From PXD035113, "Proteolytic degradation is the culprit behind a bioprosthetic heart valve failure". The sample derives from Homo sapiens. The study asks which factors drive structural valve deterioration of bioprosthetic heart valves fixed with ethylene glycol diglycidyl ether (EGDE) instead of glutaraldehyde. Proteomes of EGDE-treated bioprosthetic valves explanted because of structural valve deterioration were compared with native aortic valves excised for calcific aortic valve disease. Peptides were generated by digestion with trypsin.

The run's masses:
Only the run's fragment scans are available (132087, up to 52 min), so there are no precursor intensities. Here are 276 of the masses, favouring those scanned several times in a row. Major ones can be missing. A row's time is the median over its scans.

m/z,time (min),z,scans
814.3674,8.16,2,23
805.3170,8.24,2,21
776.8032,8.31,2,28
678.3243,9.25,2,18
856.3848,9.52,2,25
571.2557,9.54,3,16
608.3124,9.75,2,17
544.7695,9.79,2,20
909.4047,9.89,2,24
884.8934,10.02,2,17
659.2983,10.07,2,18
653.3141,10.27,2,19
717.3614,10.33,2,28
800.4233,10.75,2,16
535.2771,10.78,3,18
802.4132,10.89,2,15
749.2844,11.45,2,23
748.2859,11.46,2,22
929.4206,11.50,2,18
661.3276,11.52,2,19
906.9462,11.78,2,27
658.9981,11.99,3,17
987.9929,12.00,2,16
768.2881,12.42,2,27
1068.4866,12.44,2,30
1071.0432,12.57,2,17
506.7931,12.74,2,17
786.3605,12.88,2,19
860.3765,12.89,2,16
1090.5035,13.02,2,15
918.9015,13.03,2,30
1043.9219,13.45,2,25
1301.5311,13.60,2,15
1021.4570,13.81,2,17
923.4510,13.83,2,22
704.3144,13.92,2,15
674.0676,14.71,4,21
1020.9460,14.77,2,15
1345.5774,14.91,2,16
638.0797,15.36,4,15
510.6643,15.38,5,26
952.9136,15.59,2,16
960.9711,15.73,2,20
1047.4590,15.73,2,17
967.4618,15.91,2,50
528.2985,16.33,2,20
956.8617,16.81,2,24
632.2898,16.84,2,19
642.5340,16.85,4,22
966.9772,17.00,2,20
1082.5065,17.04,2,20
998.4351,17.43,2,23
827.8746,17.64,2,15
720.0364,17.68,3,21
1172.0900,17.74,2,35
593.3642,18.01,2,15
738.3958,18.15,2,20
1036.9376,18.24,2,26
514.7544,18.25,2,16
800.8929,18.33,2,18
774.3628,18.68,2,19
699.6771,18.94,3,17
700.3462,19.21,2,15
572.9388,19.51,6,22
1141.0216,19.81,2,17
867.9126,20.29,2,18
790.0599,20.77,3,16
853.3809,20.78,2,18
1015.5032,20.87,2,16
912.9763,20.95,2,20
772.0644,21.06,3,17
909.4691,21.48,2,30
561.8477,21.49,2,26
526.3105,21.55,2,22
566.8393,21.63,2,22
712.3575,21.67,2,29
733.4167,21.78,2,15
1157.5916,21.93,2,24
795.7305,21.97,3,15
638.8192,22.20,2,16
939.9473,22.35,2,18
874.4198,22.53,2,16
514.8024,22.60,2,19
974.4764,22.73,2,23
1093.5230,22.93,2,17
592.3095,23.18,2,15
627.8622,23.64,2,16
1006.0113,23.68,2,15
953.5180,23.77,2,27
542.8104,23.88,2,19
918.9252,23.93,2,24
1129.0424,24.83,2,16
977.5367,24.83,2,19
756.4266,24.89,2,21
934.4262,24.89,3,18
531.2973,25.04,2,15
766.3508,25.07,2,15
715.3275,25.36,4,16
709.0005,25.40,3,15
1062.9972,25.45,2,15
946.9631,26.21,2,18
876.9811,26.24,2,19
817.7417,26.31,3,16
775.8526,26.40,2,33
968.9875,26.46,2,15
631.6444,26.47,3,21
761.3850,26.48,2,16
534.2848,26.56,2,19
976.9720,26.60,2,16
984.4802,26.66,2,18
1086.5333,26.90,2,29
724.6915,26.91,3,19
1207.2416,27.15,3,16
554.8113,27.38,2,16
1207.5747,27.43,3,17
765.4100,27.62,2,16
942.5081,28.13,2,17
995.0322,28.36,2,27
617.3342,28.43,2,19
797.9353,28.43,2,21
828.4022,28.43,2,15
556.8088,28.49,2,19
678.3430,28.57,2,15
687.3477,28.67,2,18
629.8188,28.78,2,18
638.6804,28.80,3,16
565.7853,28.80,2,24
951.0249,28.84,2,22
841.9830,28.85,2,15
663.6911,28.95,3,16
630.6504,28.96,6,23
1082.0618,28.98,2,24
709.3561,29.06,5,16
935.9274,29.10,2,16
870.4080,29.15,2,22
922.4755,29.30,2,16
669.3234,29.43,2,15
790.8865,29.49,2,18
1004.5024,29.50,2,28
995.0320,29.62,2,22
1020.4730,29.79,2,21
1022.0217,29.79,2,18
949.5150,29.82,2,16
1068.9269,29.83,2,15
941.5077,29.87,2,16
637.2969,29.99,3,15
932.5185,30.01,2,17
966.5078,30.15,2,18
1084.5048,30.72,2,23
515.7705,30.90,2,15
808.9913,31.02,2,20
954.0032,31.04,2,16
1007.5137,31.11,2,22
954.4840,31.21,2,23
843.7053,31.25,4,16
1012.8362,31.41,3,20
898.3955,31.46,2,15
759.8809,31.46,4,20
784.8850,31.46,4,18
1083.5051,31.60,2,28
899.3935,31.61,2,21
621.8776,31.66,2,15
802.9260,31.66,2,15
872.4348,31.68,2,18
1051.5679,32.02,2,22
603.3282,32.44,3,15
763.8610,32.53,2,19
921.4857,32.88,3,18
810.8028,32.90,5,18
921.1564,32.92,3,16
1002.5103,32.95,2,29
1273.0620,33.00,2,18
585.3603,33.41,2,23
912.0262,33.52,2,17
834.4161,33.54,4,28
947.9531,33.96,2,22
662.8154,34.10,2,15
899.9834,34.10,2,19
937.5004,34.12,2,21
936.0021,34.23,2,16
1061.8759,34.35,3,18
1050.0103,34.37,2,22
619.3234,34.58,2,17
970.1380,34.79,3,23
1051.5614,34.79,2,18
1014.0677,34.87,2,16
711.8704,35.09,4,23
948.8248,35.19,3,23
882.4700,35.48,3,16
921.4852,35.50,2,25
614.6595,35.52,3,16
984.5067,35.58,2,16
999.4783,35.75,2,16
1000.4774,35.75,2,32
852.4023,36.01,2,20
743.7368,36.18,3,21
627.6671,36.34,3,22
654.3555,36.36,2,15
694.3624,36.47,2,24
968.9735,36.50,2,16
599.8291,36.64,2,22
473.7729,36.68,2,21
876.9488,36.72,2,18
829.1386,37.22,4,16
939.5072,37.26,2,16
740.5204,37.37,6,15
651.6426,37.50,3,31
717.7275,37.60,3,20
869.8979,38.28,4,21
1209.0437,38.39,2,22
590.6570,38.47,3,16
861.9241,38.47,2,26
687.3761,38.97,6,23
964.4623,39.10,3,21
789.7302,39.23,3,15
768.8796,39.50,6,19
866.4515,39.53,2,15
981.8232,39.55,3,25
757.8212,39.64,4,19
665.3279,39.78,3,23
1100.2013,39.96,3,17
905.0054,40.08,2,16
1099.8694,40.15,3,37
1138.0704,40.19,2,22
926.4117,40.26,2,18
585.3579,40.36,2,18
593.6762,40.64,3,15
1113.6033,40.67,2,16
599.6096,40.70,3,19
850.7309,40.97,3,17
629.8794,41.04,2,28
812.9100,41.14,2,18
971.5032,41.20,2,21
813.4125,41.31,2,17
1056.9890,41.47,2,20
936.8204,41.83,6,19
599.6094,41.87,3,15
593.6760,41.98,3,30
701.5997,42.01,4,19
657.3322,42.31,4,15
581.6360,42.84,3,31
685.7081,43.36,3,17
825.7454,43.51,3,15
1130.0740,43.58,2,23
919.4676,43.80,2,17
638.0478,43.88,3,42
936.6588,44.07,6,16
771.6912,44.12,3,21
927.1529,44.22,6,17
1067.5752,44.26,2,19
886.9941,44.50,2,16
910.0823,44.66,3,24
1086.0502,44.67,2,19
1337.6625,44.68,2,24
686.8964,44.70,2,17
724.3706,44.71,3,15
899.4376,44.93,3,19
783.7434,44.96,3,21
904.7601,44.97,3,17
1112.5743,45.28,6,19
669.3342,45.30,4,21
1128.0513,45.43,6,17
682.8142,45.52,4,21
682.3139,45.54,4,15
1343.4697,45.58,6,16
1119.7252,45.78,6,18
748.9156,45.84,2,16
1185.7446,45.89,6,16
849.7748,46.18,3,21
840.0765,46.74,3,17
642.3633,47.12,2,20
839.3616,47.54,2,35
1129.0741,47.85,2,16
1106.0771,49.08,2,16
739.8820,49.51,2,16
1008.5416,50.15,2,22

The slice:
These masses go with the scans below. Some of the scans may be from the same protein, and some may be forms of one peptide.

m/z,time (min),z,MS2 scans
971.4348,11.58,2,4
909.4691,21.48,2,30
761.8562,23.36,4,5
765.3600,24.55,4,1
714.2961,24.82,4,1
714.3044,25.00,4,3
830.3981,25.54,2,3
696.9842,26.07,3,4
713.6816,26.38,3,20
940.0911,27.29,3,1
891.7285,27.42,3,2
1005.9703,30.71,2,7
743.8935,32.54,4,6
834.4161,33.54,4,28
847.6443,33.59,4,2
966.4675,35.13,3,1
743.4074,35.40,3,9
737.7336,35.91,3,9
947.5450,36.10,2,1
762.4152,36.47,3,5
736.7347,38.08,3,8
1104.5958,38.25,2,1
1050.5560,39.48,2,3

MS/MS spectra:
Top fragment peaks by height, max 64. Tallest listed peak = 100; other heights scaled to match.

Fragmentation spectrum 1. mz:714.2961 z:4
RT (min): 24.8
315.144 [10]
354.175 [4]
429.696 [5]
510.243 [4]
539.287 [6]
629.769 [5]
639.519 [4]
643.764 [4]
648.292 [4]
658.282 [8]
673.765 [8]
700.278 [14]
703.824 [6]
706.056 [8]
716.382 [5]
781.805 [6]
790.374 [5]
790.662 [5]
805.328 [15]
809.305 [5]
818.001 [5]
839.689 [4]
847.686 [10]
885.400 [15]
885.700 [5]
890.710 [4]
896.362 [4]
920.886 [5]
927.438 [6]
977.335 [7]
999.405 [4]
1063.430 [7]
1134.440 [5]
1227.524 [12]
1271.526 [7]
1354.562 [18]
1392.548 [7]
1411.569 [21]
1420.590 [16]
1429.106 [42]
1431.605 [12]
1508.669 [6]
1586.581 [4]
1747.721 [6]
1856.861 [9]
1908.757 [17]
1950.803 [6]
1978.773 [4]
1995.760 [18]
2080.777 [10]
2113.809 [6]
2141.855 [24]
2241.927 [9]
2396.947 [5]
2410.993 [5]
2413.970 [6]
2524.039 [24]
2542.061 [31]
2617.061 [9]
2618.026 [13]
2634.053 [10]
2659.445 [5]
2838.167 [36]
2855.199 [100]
Peak labels:
315.144 → b2
539.287 → y4
790.374 → y6
927.438 → y7
1354.562 → b22 2+
1747.721 → y14
2141.855 → y17
Peptide candidates:
1. WQQGNVFSC[Carbamidomethyl]SVMHEALHNHYTQK plus an iron(III) ion in place of three protons (+52.911 Da), site not determined (0.40)
Protein: Immunoglobulin gamma-1 heavy chain (P0DOX5) (or a close relative), if the peptide is right

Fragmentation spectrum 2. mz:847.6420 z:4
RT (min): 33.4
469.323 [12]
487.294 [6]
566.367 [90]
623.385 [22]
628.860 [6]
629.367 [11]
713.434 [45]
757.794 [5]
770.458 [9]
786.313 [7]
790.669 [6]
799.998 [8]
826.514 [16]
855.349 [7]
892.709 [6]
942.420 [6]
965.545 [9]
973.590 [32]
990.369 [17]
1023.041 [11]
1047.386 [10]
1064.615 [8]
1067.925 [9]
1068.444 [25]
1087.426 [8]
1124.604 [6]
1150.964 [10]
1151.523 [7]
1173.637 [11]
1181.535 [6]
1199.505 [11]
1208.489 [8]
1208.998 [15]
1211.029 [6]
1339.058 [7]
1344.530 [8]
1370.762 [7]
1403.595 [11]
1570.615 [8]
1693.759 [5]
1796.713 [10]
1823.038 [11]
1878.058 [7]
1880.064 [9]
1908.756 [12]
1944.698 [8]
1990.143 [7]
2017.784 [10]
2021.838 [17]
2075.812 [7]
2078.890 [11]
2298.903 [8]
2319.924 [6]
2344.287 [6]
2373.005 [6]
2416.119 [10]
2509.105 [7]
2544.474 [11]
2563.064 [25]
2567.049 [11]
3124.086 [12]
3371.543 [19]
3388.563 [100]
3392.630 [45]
Peak labels:
487.294 → y8 2+
566.367 → y5
713.434 → y6
826.514 → y7
973.590 → y8
990.369 → b8
1087.426 → b9
1344.530 → b11
1370.762 → y13
2017.784 → b17
2298.903 → b21-NH3
Peptide candidates:
1. SC[Carbamidomethyl]DKTHTC[Carbamidomethyl]PPC[Carbamidomethyl]PAPELLGGPSVFLFPPKPK with an iron(III) ion in place of three protons (+52.911 Da) (unlocalised) (0.40)
Protein: Immunoglobulin gamma-1 heavy chain (P0DOX5) (or a close relative), if the peptide is right

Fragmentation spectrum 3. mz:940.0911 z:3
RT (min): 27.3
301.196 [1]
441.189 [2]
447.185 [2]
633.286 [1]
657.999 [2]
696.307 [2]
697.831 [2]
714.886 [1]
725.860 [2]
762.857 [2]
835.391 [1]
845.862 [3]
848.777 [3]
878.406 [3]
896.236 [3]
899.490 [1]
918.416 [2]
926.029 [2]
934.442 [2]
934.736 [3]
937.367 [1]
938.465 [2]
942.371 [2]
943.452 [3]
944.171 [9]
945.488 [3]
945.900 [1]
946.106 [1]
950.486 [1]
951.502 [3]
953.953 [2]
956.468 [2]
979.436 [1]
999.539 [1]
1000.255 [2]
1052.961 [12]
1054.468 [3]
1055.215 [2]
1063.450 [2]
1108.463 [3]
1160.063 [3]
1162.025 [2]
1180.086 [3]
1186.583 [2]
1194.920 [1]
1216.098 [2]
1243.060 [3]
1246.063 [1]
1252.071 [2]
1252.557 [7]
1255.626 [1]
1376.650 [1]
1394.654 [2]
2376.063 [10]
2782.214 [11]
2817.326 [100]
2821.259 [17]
Peak labels:
696.307 → b6-H2O
762.857 → y12 2+
979.436 → y16 2+
1052.961 → y17 2+
1063.450 → b18-NH3 2+
1108.463 → b9
1252.557 → y21 2+
Peptide candidates:
1. WQEGNVFSC[Carbamidomethyl]SVM[Oxidation]HEALHNHYTQK (0.30)
2. WQQGNVFSC[Carbamidomethyl]SVM[Oxidation]HEALHNHYTQK as its M+1 isotope (0.10)
3. WQQGN[Deamidated]VFSC[Carbamidomethyl]SVM[Oxidation]HEALHNHYTQK (0.05)
4. WQQGN[Deamidated]VFSC[Carbamidomethyl]SVMHEALH[Oxidation]NHYTQK (0.05)
Protein: Immunoglobulin heavy constant gamma 4 (IGHG4, P01861), if the peptide is right

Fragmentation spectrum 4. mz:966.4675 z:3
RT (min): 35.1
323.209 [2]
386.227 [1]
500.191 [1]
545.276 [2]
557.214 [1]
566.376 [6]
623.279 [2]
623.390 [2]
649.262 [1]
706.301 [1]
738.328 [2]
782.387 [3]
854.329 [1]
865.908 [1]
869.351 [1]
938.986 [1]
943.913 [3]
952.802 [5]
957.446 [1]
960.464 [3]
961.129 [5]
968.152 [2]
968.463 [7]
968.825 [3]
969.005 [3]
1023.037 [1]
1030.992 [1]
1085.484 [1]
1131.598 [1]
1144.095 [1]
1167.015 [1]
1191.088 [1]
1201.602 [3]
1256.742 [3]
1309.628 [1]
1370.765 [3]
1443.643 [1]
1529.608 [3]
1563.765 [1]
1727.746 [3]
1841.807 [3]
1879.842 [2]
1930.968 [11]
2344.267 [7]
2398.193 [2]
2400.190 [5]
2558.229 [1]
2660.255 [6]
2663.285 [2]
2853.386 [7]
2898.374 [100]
Peak labels:
500.191 → b4
566.376 → y5
854.329 → b7
960.464 → precursor-H2O 3+
1191.088 → y22-NH3 2+
1256.742 → y11
1370.765 → y13
2398.193 → y22
2558.229 → y23
Peptide candidates:
1. THTC[Carbamidomethyl]PPC[Carbamidomethyl]PAPELLGGPSVFLFPPKPK with an iron(III) ion in place of three protons (+52.911 Da) (unlocalised) (0.40)
Protein: Immunoglobulin gamma-1 heavy chain (P0DOX5) (or a close relative), if the peptide is right

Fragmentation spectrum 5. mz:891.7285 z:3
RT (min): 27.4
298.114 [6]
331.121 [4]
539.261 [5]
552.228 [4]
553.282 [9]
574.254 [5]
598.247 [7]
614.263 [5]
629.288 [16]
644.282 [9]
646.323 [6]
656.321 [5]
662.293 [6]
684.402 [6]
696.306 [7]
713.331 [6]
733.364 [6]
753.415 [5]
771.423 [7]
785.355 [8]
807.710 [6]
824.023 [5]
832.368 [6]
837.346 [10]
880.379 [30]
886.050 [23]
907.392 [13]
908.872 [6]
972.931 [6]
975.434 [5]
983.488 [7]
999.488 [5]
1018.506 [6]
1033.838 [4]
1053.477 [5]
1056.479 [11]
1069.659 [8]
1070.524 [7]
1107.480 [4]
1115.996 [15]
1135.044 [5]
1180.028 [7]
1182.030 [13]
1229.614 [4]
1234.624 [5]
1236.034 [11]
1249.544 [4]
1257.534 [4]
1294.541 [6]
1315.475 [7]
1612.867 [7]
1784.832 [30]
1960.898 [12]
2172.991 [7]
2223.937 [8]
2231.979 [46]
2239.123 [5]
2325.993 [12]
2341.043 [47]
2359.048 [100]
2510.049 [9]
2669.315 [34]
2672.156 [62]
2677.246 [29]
Peak labels:
298.114 → b2-NH3
614.263 → b5
644.282 → y5-H2O
662.293 → y5
696.306 → b6-NH3
713.331 → b6
837.346 → b14-NH3 2+
886.050 → precursor-NH3 3+
907.392 → y15 2+
983.488 → y8
1107.480 → b9
1115.996 → y19 2+
1180.028 → y20 2+
2341.043 → y20-H2O
2359.048 → y20
2510.049 → b21-NH3
Peptide candidates:
1. WQQGNVFSC[Carbamidomethyl]SVMHEALHNHYTQ (0.90)
Protein: Immunoglobulin gamma-1 heavy chain (P0DOX5) (or a close relative)

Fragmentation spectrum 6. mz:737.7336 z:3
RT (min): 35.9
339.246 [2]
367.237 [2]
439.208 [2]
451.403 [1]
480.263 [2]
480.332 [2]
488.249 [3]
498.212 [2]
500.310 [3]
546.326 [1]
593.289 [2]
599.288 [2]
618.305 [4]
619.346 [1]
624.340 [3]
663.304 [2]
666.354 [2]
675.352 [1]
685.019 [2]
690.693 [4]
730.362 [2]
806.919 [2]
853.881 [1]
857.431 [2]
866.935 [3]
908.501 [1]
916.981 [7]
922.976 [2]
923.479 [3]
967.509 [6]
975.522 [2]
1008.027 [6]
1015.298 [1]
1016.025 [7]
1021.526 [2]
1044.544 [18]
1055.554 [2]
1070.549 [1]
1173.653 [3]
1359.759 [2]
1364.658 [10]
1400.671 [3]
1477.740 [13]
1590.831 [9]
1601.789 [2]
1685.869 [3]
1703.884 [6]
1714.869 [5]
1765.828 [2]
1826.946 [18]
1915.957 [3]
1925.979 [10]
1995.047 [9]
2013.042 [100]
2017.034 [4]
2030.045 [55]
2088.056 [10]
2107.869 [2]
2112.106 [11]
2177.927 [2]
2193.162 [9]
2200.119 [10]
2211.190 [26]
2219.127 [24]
Peak labels:
367.237 → b4-H2O
624.340 → y5
806.919 → y13 2+
857.431 → y14 2+
1173.653 → b11-H2O
1359.759 → b12-H2O
1400.671 → y11
1826.946 → y15
1925.979 → y16
1995.047 → y17-H2O
2013.042 → y17
2112.106 → y18
2211.190 → precursor
Peptide candidates:
1. VVSVLTVLHQDWLN[Ammonia-loss]GKEYK (0.25)
2. VVSVLTVLHQ[Ammonia-loss]DWLNGKEYK (0.10)
Protein: Immunoglobulin gamma-1 heavy chain (P0DOX5) (or a close relative), if the peptide is right

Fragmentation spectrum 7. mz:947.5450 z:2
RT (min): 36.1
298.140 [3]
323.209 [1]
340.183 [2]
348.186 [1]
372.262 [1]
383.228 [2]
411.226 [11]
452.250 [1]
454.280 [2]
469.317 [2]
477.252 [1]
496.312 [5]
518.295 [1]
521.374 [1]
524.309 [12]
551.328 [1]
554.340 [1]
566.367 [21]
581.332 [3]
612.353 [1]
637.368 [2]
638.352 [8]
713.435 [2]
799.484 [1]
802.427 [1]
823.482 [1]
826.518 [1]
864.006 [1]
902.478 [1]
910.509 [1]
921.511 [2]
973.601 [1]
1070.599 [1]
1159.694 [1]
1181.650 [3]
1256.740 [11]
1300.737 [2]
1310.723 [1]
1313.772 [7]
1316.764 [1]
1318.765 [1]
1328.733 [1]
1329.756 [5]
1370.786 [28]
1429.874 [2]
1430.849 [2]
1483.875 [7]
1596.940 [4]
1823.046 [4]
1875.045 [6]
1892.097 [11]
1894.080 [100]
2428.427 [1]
Peak labels:
298.140 → b3
323.209 → int(PPK)
372.262 → y3
383.228 → a4
411.226 → b4
469.317 → y4
496.312 → a5
524.309 → b5
566.367 → y5
581.332 → b6
638.352 → b7
713.435 → y6
826.518 → y7
921.511 → b10
973.601 → y8
1159.694 → y10
1181.650 → b12
1256.740 → y11
1300.737 → a13
1310.723 → b13-H2O
1313.772 → y12
1328.733 → b13
1370.786 → y13
1483.875 → y14
1596.940 → y15
1823.046 → y17
1894.080 → precursor
Peptide candidates:
1. APELLGGPSVFLFPPKPK (0.99)
Protein: Immunoglobulin gamma-1 heavy chain (P0DOX5) (or a close relative)

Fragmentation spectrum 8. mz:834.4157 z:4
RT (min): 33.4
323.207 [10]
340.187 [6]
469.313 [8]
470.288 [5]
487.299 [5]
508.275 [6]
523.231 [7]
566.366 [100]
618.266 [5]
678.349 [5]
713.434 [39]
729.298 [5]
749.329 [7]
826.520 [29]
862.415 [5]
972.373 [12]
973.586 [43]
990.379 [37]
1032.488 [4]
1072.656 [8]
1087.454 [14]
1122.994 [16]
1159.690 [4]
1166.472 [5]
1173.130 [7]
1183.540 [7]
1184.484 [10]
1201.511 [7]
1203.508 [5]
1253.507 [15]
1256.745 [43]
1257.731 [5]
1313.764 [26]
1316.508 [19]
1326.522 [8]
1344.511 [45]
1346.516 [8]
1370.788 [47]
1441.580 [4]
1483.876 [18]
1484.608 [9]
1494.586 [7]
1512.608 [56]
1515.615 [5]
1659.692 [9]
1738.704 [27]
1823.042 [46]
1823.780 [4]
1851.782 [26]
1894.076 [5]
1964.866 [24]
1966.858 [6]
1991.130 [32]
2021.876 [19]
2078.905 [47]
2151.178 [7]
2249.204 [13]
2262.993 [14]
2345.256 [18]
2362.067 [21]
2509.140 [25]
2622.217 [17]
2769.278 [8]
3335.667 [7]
Relative to scan 7, the neutral mass is about 1440.56 Da heavier. The peaks in common include that scan's y7, y8, y10, y11, y12, y13, y14 and y17. Moved by the same mass: scan 7's b3 to 1738.704 (b15 here), b4 to 1851.782 (b16 here), b5 to 1964.866 (b17 here), b6 to 2021.876 (b18 here), b7 to 2078.905 (b19 here).
Peak labels:
323.207 → int(PPK)
340.187 → int(PEL)
469.313 → y4
487.299 → y8 2+
508.275 → int(PAPEL)
523.231 → int(PPC[Carbamidomethyl]PA)
566.366 → y5
713.434 → y6
729.298 → b6
826.520 → y7
972.373 → b8-H2O
973.586 → y8
990.379 → b8
1072.656 → y9
1122.994 → b21-H2O 2+
1159.690 → y10
1166.472 → b10-H2O
1173.130 → y22 2+
1184.484 → b10
1256.745 → y11
1313.764 → y12
1344.511 → b11
1370.788 → y13
1441.580 → b12
1483.876 → y14
1484.608 → a13
1494.586 → b13-H2O
1512.608 → b13
1738.704 → b15
1823.042 → y17
1823.780 → a16
1851.782 → b16
1894.076 → y18
1964.866 → b17
1991.130 → y19
2021.876 → b18
2078.905 → b19
2151.178 → y20
2262.993 → b21
2345.256 → y22
2362.067 → b22
2509.140 → b23
2622.217 → b24
2769.278 → b25
Peptide candidates:
1. SC[Carbamidomethyl]DKTHTC[Carbamidomethyl]PPC[Carbamidomethyl]PAPELLGGPSVFLFPPKPK (0.99)
Protein: Immunoglobulin gamma-1 heavy chain (P0DOX5) (or a close relative)

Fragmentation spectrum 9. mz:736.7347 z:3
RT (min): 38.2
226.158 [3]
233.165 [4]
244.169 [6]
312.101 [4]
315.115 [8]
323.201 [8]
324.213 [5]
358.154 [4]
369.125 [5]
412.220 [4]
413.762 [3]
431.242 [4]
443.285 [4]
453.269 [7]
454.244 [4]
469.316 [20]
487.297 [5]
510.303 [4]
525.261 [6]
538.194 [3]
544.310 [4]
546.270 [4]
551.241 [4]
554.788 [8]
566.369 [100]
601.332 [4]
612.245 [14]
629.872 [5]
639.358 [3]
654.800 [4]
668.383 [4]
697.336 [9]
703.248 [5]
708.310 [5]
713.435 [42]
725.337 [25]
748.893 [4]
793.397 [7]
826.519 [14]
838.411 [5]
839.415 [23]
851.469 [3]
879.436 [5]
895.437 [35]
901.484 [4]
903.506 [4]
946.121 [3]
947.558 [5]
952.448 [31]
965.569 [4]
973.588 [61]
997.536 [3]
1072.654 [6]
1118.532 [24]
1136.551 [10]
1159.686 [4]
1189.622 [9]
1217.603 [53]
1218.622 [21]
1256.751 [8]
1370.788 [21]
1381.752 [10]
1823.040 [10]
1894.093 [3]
Relative to scan 7, this peptide measures about 314.11 Da heavier. The peaks in common include scan 7's y5, y6, y7, y8, y10, y11, y13 and y17. Shifted by that mass: that scan's b3 to 612.245 (b5 here), b4 to 725.337 (b6 here), b5 to 838.411 (b7 here), b6 to 895.437 (b8 here), b7 to 952.448 (b9 here).
Peak labels:
244.169 → y2
315.115 → b2
358.154 → a3
413.762 → y7 2+
453.269 → int(PELL)
469.316 → y4
487.297 → y8 2+
544.310 → int(PSVFL)
566.369 → y5
612.245 → b5
697.336 → a6
713.435 → y6
725.337 → b6
826.519 → y7
838.411 → b7
895.437 → b8
903.506 → y17-NH3 2+
947.558 → y18 2+
952.448 → b9
973.588 → y8
1072.654 → y9
1118.532 → b11-H2O
1136.551 → b11
1159.686 → y10
1217.603 → b12-H2O
1256.751 → y11
1370.788 → y13
1823.040 → y17
1894.093 → y18
Peptide candidates:
1. [Carbamidomethyl]-C[Carbamidomethyl]PAPELLGGPSVFLFPPKPK (0.65)
Protein: Immunoglobulin gamma-1 heavy chain (P0DOX5) (or a close relative), if the peptide is right

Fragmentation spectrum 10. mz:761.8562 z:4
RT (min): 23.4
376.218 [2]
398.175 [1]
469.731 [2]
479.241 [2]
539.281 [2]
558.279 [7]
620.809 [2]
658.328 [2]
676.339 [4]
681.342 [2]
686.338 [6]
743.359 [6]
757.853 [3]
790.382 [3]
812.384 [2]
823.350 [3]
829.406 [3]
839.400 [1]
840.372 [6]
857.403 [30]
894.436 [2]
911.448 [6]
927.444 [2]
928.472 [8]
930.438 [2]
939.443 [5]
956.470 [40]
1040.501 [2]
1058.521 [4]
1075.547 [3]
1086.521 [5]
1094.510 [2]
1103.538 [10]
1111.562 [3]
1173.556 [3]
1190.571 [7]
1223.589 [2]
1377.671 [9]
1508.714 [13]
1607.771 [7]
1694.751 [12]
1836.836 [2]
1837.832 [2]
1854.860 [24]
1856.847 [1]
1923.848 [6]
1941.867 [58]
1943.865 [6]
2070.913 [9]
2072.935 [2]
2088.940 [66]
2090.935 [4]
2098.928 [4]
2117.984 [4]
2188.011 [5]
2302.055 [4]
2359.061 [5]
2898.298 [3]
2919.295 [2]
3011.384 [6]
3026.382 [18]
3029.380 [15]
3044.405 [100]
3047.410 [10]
Peak labels:
376.218 → y3
469.731 → b8-H2O 2+
539.281 → y4
558.279 → b4
620.809 → y10 2+
658.328 → y5-H2O
676.339 → y5
686.338 → b5
743.359 → b6
790.382 → y6
829.406 → a7
839.400 → b7-H2O
840.372 → b7-NH3
857.403 → b7
927.444 → y7
928.472 → a8
939.443 → b8-NH3
956.470 → b8
1075.547 → a9
1086.521 → b9-NH3
1094.510 → y18 2+
1103.538 → b9
1111.562 → y9
1173.556 → b10-NH3
1190.571 → b10
1223.589 → y10-NH3
1377.671 → y11
1508.714 → y12
1607.771 → y13
1836.836 → y15-H2O
1837.832 → y15-NH3
1854.860 → y15
1923.848 → y16-H2O
1941.867 → y16
2070.913 → y17-H2O
2088.940 → y17
2117.984 → b18
2188.011 → y18
2302.055 → y19
2359.061 → y20
2898.298 → b24
3044.405 → precursor
Peptide candidates:
1. SRWQQGNVFSC[Carbamidomethyl]SVMHEALHNHYTQK (0.99)
Protein: Immunoglobulin gamma-1 heavy chain (P0DOX5) (or a close relative)

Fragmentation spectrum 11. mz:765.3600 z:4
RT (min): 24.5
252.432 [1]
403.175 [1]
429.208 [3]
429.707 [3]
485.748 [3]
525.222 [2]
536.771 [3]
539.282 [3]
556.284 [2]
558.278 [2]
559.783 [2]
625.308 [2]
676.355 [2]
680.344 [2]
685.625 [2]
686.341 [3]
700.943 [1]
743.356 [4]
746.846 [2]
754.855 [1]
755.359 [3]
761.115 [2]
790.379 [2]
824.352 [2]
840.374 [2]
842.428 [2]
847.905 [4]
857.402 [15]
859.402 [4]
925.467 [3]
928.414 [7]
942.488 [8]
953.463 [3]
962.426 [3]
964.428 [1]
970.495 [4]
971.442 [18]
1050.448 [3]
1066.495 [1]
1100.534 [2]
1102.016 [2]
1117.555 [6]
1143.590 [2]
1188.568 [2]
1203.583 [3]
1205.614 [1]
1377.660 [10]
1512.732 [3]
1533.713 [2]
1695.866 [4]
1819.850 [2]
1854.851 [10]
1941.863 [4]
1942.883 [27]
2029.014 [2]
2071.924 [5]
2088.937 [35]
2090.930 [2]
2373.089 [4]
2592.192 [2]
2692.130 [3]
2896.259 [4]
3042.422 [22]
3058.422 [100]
Peak labels: -
Peptide candidates: no peptide assigned

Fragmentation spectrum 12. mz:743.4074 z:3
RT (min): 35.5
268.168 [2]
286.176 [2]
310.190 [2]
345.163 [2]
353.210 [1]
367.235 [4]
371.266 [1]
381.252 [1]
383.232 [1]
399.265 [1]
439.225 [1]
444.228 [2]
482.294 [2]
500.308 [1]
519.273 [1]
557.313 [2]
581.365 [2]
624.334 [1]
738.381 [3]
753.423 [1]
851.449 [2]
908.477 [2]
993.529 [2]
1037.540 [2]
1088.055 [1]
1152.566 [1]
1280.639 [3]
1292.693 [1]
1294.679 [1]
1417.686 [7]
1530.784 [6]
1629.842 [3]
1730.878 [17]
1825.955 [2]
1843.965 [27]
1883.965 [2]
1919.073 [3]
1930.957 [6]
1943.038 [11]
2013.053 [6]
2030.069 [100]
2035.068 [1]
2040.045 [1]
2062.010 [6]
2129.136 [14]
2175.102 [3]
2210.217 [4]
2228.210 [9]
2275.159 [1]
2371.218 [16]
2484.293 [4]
Peak labels:
268.168 → b3-H2O
286.176 → b3
367.235 → b4-H2O
439.225 → y3
519.273 → y8 2+
581.365 → b6-H2O
624.334 → y5
738.381 → y6
1037.540 → y8
1152.566 → y9
1280.639 → y10
1417.686 → y11
1530.784 → y12
1629.842 → y13
1730.878 → y14
1825.955 → y15-H2O
1843.965 → y15
1943.038 → y16
2013.053 → y17-NH3
2030.069 → y17
2129.136 → y18
2228.210 → precursor
Peptide candidates:
1. VVSVLTVLHQDWLNGKEYK (0.99)
Protein: Immunoglobulin gamma-1 heavy chain (P0DOX5) (or a close relative)

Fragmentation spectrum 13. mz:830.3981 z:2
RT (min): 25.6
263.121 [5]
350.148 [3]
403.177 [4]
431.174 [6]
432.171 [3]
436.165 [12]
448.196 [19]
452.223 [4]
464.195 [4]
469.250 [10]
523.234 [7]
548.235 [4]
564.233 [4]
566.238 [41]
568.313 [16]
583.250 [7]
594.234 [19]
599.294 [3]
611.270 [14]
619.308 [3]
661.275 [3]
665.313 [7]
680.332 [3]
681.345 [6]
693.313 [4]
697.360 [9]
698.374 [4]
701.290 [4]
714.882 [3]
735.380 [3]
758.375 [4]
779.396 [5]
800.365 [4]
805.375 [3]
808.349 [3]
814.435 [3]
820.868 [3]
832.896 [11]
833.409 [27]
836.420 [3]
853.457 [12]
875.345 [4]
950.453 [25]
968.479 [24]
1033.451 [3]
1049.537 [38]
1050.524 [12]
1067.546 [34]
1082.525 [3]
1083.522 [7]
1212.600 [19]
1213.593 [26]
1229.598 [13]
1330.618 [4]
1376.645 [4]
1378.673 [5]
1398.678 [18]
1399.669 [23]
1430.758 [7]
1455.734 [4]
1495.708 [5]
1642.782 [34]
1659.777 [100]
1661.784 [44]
Peak labels: -
Peptide candidates: no confident match

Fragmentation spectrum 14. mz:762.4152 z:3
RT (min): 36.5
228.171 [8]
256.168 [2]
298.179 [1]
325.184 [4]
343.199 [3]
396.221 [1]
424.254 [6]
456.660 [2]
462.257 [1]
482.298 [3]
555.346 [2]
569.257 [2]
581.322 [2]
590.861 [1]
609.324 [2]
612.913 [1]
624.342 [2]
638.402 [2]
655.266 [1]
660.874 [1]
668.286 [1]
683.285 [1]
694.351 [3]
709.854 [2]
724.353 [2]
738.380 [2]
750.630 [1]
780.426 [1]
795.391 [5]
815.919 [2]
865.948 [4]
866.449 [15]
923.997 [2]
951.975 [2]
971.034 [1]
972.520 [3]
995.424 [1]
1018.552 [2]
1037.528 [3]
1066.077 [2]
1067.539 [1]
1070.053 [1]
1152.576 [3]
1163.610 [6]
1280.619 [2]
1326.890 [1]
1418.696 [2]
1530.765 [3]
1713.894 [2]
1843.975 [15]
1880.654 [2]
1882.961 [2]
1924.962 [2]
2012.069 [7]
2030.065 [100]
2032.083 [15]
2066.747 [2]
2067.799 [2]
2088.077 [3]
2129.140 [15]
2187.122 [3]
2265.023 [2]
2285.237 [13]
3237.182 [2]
Relative to scan 12, this peptide measures about 57.02 Da heavier. The peaks in common include that scan's y6, y8, y9, y10, y12, y15, y17 and y18. Moved by the same mass: that scan's b3 to 343.199.
Peak labels:
228.171 → a2
256.168 → b2
325.184 → b3-H2O
343.199 → b3
424.254 → b4-H2O
555.346 → b5
624.342 → y5
738.380 → y6
865.948 → y14 2+
923.997 → b16 2+
1037.528 → y8
1070.053 → b18 2+
1152.576 → y9
1280.619 → y10
1530.765 → y12
1843.975 → y15
2012.069 → y17-H2O
2030.065 → y17
2129.140 → y18
2285.237 → precursor
Peptide candidates:
1. [Carbamidomethyl]-VVSVLTVLHQDWLNGKEYK (0.85)
Protein: Immunoglobulin gamma-1 heavy chain (P0DOX5) (or a close relative)

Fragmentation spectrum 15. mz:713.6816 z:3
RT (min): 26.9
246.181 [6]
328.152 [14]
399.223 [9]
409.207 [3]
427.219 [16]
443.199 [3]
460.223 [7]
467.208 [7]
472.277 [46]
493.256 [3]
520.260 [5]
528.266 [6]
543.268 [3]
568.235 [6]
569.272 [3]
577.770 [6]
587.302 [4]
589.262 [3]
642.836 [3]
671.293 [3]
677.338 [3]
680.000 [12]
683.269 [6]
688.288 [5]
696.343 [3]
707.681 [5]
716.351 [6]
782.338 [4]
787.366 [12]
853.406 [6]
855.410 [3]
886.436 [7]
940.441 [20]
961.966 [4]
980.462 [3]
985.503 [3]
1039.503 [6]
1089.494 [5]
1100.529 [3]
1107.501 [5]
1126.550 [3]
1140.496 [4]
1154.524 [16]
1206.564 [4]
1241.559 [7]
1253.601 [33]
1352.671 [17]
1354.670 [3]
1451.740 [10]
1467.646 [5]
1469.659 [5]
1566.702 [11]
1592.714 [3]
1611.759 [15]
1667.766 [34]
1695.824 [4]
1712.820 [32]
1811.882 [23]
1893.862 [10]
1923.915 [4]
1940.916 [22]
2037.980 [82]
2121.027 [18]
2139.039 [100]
Peak labels:
246.181 → y2
328.152 → b3
399.223 → a4
409.207 → b4-H2O
427.219 → b4
460.223 → int(VTC[Carbamidomethyl]V)
472.277 → y4
520.260 → y9 2+
528.266 → b5
577.770 → y10 2+
587.302 → y5
680.000 → y18 3+
707.681 → precursor-H2O 3+
716.351 → y6
787.366 → b7
853.406 → y7
886.436 → b8
940.441 → y8
961.966 → y17-H2O 2+
985.503 → b9
1039.503 → y9
1100.529 → b10
1154.524 → y10
1253.601 → y11
1352.671 → y12
1451.740 → y13
1611.759 → y14
1667.766 → b15
1712.820 → y15
1811.882 → y16
1893.862 → b17
1923.915 → y17-NH3
1940.916 → y17
2037.980 → y18
2139.039 → precursor
Peptide candidates:
1. TPEVTC[Carbamidomethyl]VVVDVSHEDPEVK (0.99)
Protein: Immunoglobulin gamma-1 heavy chain (P0DOX5) (or a close relative)

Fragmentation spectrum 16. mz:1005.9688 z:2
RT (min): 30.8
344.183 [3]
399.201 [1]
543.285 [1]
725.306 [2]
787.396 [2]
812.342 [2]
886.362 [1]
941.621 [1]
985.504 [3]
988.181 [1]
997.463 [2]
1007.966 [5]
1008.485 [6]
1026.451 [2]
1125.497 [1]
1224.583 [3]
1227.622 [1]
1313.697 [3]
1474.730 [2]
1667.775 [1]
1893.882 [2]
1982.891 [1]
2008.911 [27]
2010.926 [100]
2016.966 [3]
Against scan 15, this peptide measures about 128.10 Da lighter. Shared peaks include scan 15's b9, b15 and b17. Shifted by that mass: that scan's y4 to 344.183 (y3 here), y7 to 725.306 (y6 here), y8 to 812.342 (y7 here), y11 to 1125.497 (y10 here), y12 to 1224.583 (y11 here).
Peak labels:
344.183 → y3
725.306 → y6
812.342 → y7
985.504 → b9
997.463 → precursor-NH3 2+
1026.451 → y9
1125.497 → y10
1224.583 → y11
1667.775 → b15
1893.882 → b17
Peptide candidates:
1. TPEVTC[Carbamidomethyl]VVVDVSHEDPEV (0.90)
Protein: Immunoglobulin gamma-1 heavy chain (P0DOX5) (or a close relative)

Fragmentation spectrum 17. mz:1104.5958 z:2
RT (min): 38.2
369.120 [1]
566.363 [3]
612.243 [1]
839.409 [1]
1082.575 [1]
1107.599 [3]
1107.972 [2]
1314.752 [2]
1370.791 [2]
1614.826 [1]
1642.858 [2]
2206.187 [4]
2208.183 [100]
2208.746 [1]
Peak labels:
566.363 → y5
612.243 → b5
1370.791 → y13
1614.826 → a15
1642.858 → b15
2208.183 → precursor
Peptide candidates:
1. [Carbamidomethyl]-C[Carbamidomethyl]PAPELLGGPSVFLFPPKPK (0.30)
2. C[Carbamidomethyl]PAPE[Carbamidomethyl]LLGGPSVFLFPPKPK (0.05)
Protein: Immunoglobulin gamma-1 heavy chain (P0DOX5) (or a close relative), if the peptide is right

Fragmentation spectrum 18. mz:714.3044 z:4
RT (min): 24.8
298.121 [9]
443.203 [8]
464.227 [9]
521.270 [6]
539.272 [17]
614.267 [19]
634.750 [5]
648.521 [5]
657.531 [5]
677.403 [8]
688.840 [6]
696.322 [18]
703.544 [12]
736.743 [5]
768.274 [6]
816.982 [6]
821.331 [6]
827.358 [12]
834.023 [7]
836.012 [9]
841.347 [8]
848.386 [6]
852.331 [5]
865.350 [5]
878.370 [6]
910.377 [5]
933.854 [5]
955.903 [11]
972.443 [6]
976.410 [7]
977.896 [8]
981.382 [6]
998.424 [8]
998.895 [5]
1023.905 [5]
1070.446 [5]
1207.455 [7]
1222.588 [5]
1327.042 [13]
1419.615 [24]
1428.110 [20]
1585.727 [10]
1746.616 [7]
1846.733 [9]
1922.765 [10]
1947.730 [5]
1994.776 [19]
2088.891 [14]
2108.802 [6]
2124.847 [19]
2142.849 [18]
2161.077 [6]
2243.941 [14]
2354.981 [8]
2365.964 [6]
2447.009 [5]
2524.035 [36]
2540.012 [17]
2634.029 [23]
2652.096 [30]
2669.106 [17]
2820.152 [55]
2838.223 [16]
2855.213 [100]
Peak labels:
298.121 → b2-NH3
443.203 → b3
464.227 → y7 2+
521.270 → y4-H2O
539.272 → y4
614.267 → b5
696.322 → b6-NH3
865.350 → y14-H2O 2+
1023.905 → b17-H2O 2+
1994.776 → y16
2124.847 → y17-NH3
2354.981 → y19
2540.012 → y21
Peptide candidates:
1. WQQGNVFSC[Carbamidomethyl]SVMHEALHNHYTQK with an iron(III) ion in place of three protons (+52.911 Da) (unlocalised) (0.40)
Protein: Immunoglobulin gamma-1 heavy chain (P0DOX5) (or a close relative), if the peptide is right

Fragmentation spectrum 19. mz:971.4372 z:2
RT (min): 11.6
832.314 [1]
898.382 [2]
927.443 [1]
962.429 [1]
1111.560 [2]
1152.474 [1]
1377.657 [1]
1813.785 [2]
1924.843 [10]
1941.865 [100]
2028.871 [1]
Relative to scan 10, this peptide measures about 1102.54 Da lighter. Recurring here: that scan's y7, y9 and y11.
Peak labels:
898.382 → b15 2+
927.443 → y7
962.429 → precursor-H2O 2+
1111.560 → y9
1152.474 → b10
1377.657 → y11
1941.865 → precursor
Peptide candidates:
1. SC[Carbamidomethyl]SVMHEALHNHYTQK (0.90)
Protein: Immunoglobulin gamma-1 heavy chain (P0DOX5) (or a close relative)

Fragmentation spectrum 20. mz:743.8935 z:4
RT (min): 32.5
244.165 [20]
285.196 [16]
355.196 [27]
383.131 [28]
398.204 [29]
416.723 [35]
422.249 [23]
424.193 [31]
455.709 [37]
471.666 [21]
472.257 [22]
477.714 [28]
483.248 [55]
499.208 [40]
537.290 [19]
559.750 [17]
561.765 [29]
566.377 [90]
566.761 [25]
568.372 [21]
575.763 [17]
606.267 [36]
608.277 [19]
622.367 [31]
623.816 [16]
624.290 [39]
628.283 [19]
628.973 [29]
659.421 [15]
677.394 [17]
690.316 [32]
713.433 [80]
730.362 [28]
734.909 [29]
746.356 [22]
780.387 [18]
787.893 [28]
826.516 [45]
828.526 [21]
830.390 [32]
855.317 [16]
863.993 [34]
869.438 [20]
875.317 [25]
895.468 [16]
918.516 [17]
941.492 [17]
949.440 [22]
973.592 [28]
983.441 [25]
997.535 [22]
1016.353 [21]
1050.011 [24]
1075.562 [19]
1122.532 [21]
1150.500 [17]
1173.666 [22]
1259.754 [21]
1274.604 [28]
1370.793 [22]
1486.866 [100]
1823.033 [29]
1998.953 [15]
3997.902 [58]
Compared with scan 8, the neutral mass is about 362.09 Da lighter. The peaks in common include scan 8's y5, y6, y7, y8, y13 and y17. Shifted by that mass: that scan's b8 to 628.283 (b5 here), b13 to 1150.500 (b10 here).
Peak labels:
244.165 → y2
566.377 → y5
566.761 → b10-H2O 2+
575.763 → b10 2+
624.290 → b11 2+
628.283 → b5
677.394 → y13-NH3 2+
713.433 → y6
826.516 → y7
830.390 → b15 2+
869.438 → y24 3+
973.592 → y8
1150.500 → b10
1370.793 → y13
1823.033 → y17
Peptide candidates:
1. KTHTC[Carbamidomethyl]PPC[Carbamidomethyl]PAPELLGGPSVFLFPPKPK (0.90)
Protein: Immunoglobulin gamma-1 heavy chain (P0DOX5) (or a close relative)

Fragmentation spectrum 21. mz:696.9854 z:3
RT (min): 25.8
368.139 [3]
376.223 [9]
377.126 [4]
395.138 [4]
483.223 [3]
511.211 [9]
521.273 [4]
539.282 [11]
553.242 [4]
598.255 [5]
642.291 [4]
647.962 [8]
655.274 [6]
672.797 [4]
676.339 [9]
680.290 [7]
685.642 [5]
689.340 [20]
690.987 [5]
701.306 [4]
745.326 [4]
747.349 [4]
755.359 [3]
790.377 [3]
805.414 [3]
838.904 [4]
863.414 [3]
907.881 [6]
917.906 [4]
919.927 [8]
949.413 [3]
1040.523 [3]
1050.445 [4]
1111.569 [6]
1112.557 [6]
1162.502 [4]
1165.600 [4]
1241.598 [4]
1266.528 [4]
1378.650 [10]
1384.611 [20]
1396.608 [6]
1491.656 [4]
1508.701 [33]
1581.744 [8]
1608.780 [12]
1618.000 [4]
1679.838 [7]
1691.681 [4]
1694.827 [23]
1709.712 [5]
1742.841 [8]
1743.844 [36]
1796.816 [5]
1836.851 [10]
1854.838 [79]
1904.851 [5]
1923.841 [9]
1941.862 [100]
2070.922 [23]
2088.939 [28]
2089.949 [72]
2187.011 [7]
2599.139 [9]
Compared with scan 10, this peptide measures about 955.46 Da lighter. The peaks in common include scan 10's y3, y4, y5, y6, y9, y12, y15 and y16. Moved by the same mass: scan 10's b18 to 1162.502 (b10 here).
Peak labels:
376.223 → y3
377.126 → b3-H2O
395.138 → b3
521.273 → y4-H2O
539.282 → y4
647.962 → y16 3+
676.339 → y5
689.340 → y11 2+
690.987 → precursor-H2O 3+
790.377 → y6
838.904 → y14-H2O 2+
907.881 → b15 2+
1040.523 → y8
1111.569 → y9
1162.502 → b10
1491.656 → y12-NH3
1508.701 → y12
1694.827 → y14
1836.851 → y15-H2O
1854.838 → y15
1923.841 → y16-H2O
1941.862 → y16
2088.939 → precursor
Peptide candidates:
1. FSC[Carbamidomethyl]SVMHEALHNHYTQK (0.99)
Protein: Immunoglobulin gamma-1 heavy chain (P0DOX5) (or a close relative)

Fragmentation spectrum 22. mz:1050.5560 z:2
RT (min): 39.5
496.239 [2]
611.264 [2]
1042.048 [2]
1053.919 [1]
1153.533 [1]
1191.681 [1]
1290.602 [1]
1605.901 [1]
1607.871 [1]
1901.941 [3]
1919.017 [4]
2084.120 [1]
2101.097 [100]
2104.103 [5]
Peak labels:
496.239 → y4
1042.048 → precursor-NH3 2+
1191.681 → b11
1901.941 → y16
1919.017 → b17
Peptide candidates:
1. VVSVLTVLHQDWLNGKEY (0.60)
Protein: Immunoglobulin gamma-1 heavy chain (P0DOX5) (or a close relative), if the peptide is right

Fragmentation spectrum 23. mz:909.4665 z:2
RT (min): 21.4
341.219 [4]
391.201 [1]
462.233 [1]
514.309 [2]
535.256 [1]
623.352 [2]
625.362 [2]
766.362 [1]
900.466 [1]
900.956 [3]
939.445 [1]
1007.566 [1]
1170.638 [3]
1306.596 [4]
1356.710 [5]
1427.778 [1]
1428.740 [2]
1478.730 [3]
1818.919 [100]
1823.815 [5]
Peak labels:
341.219 → y3
391.201 → b3
462.233 → b4
623.352 → y6
900.466 → precursor-H2O 2+
900.956 → precursor-NH3 2+
939.445 → b7
1007.566 → y9
1170.638 → y10
1356.710 → y11
Peptide candidates:
1. NYLAWYQQKPGQPPK (0.99)
Protein: Immunoglobulin kappa variable 4-1 (IGKV4-1, P06312)

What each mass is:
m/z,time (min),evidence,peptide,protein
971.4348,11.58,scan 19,SC[Carbamidomethyl]SVMHEALHNHYTQK,Immunoglobulin gamma-1 heavy chain (P0DOX5) (or a close relative)
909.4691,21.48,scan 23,NYLAWYQQKPGQPPK,IGKV4-1
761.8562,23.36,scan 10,SRWQQGNVFSC[Carbamidomethyl]SVMHEALHNHYTQK,Immunoglobulin gamma-1 heavy chain (P0DOX5) (or a close relative)
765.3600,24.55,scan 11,unknown,-
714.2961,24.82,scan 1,"WQQGNVFSC[Carbamidomethyl]SVMHEALHNHYTQK plus an iron(III) ion in place of three protons (+52.911 Da), site not determined (only a guess)","Immunoglobulin gamma-1 heavy chain (P0DOX5) (or a close relative), if the peptide is right"
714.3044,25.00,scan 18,WQQGNVFSC[Carbamidomethyl]SVMHEALHNHYTQK with an iron(III) ion in place of three protons (+52.911 Da); the site is not settled (only a guess),"Immunoglobulin gamma-1 heavy chain (P0DOX5) (or a close relative), if the peptide is right"
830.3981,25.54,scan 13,unknown,-
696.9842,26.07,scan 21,FSC[Carbamidomethyl]SVMHEALHNHYTQK,Immunoglobulin gamma-1 heavy chain (P0DOX5) (or a close relative)
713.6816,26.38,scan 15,TPEVTC[Carbamidomethyl]VVVDVSHEDPEVK,Immunoglobulin gamma-1 heavy chain (P0DOX5) (or a close relative)
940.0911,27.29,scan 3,WQEGNVFSC[Carbamidomethyl]SVM[Oxidation]HEALHNHYTQK (only a guess),"IGHG4, if the peptide is right"
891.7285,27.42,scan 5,WQQGNVFSC[Carbamidomethyl]SVMHEALHNHYTQ,Immunoglobulin gamma-1 heavy chain (P0DOX5) (or a close relative)
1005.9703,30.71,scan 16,TPEVTC[Carbamidomethyl]VVVDVSHEDPEV,Immunoglobulin gamma-1 heavy chain (P0DOX5) (or a close relative)
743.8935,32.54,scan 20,KTHTC[Carbamidomethyl]PPC[Carbamidomethyl]PAPELLGGPSVFLFPPKPK,Immunoglobulin gamma-1 heavy chain (P0DOX5) (or a close relative)
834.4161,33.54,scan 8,SC[Carbamidomethyl]DKTHTC[Carbamidomethyl]PPC[Carbamidomethyl]PAPELLGGPSVFLFPPKPK,Immunoglobulin gamma-1 heavy chain (P0DOX5) (or a close relative)
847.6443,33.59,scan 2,"SC[Carbamidomethyl]DKTHTC[Carbamidomethyl]PPC[Carbamidomethyl]PAPELLGGPSVFLFPPKPK plus an iron(III) ion in place of three protons (+52.911 Da), site not determined (only a guess)","Immunoglobulin gamma-1 heavy chain (P0DOX5) (or a close relative), if the peptide is right"
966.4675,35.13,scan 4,THTC[Carbamidomethyl]PPC[Carbamidomethyl]PAPELLGGPSVFLFPPKPK with an iron(III) ion in place of three protons (+52.911 Da); the site is not settled (only a guess),"Immunoglobulin gamma-1 heavy chain (P0DOX5) (or a close relative), if the peptide is right"
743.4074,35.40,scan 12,VVSVLTVLHQDWLNGKEYK,Immunoglobulin gamma-1 heavy chain (P0DOX5) (or a close relative)
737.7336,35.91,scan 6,VVSVLTVLHQDWLN[Ammonia-loss]GKEYK (only a guess),"Immunoglobulin gamma-1 heavy chain (P0DOX5) (or a close relative), if the peptide is right"
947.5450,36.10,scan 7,APELLGGPSVFLFPPKPK,Immunoglobulin gamma-1 heavy chain (P0DOX5) (or a close relative)
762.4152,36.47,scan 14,[Carbamidomethyl]-VVSVLTVLHQDWLNGKEYK,Immunoglobulin gamma-1 heavy chain (P0DOX5) (or a close relative)
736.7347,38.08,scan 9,[Carbamidomethyl]-C[Carbamidomethyl]PAPELLGGPSVFLFPPKPK (uncertain),"Immunoglobulin gamma-1 heavy chain (P0DOX5) (or a close relative), if the peptide is right"
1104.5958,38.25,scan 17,[Carbamidomethyl]-C[Carbamidomethyl]PAPELLGGPSVFLFPPKPK (only a guess),"Immunoglobulin gamma-1 heavy chain (P0DOX5) (or a close relative), if the peptide is right"
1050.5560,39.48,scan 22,VVSVLTVLHQDWLNGKEY (uncertain),"Immunoglobulin gamma-1 heavy chain (P0DOX5) (or a close relative), if the peptide is right"

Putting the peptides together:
- Scans 5, 7, 8, 10, 12, 14, 15, 16, 19, 20 and 21: 10 peptides of Immunoglobulin gamma-1 heavy chain (P0DOX5). These scans cover residues 221-250, 258-276, 304-322 and 417-441 of its 449 residues. Each could also come from a close relative. Scans 1, 2, 4, 6, 9, 17, 18 and 22 may belong here too.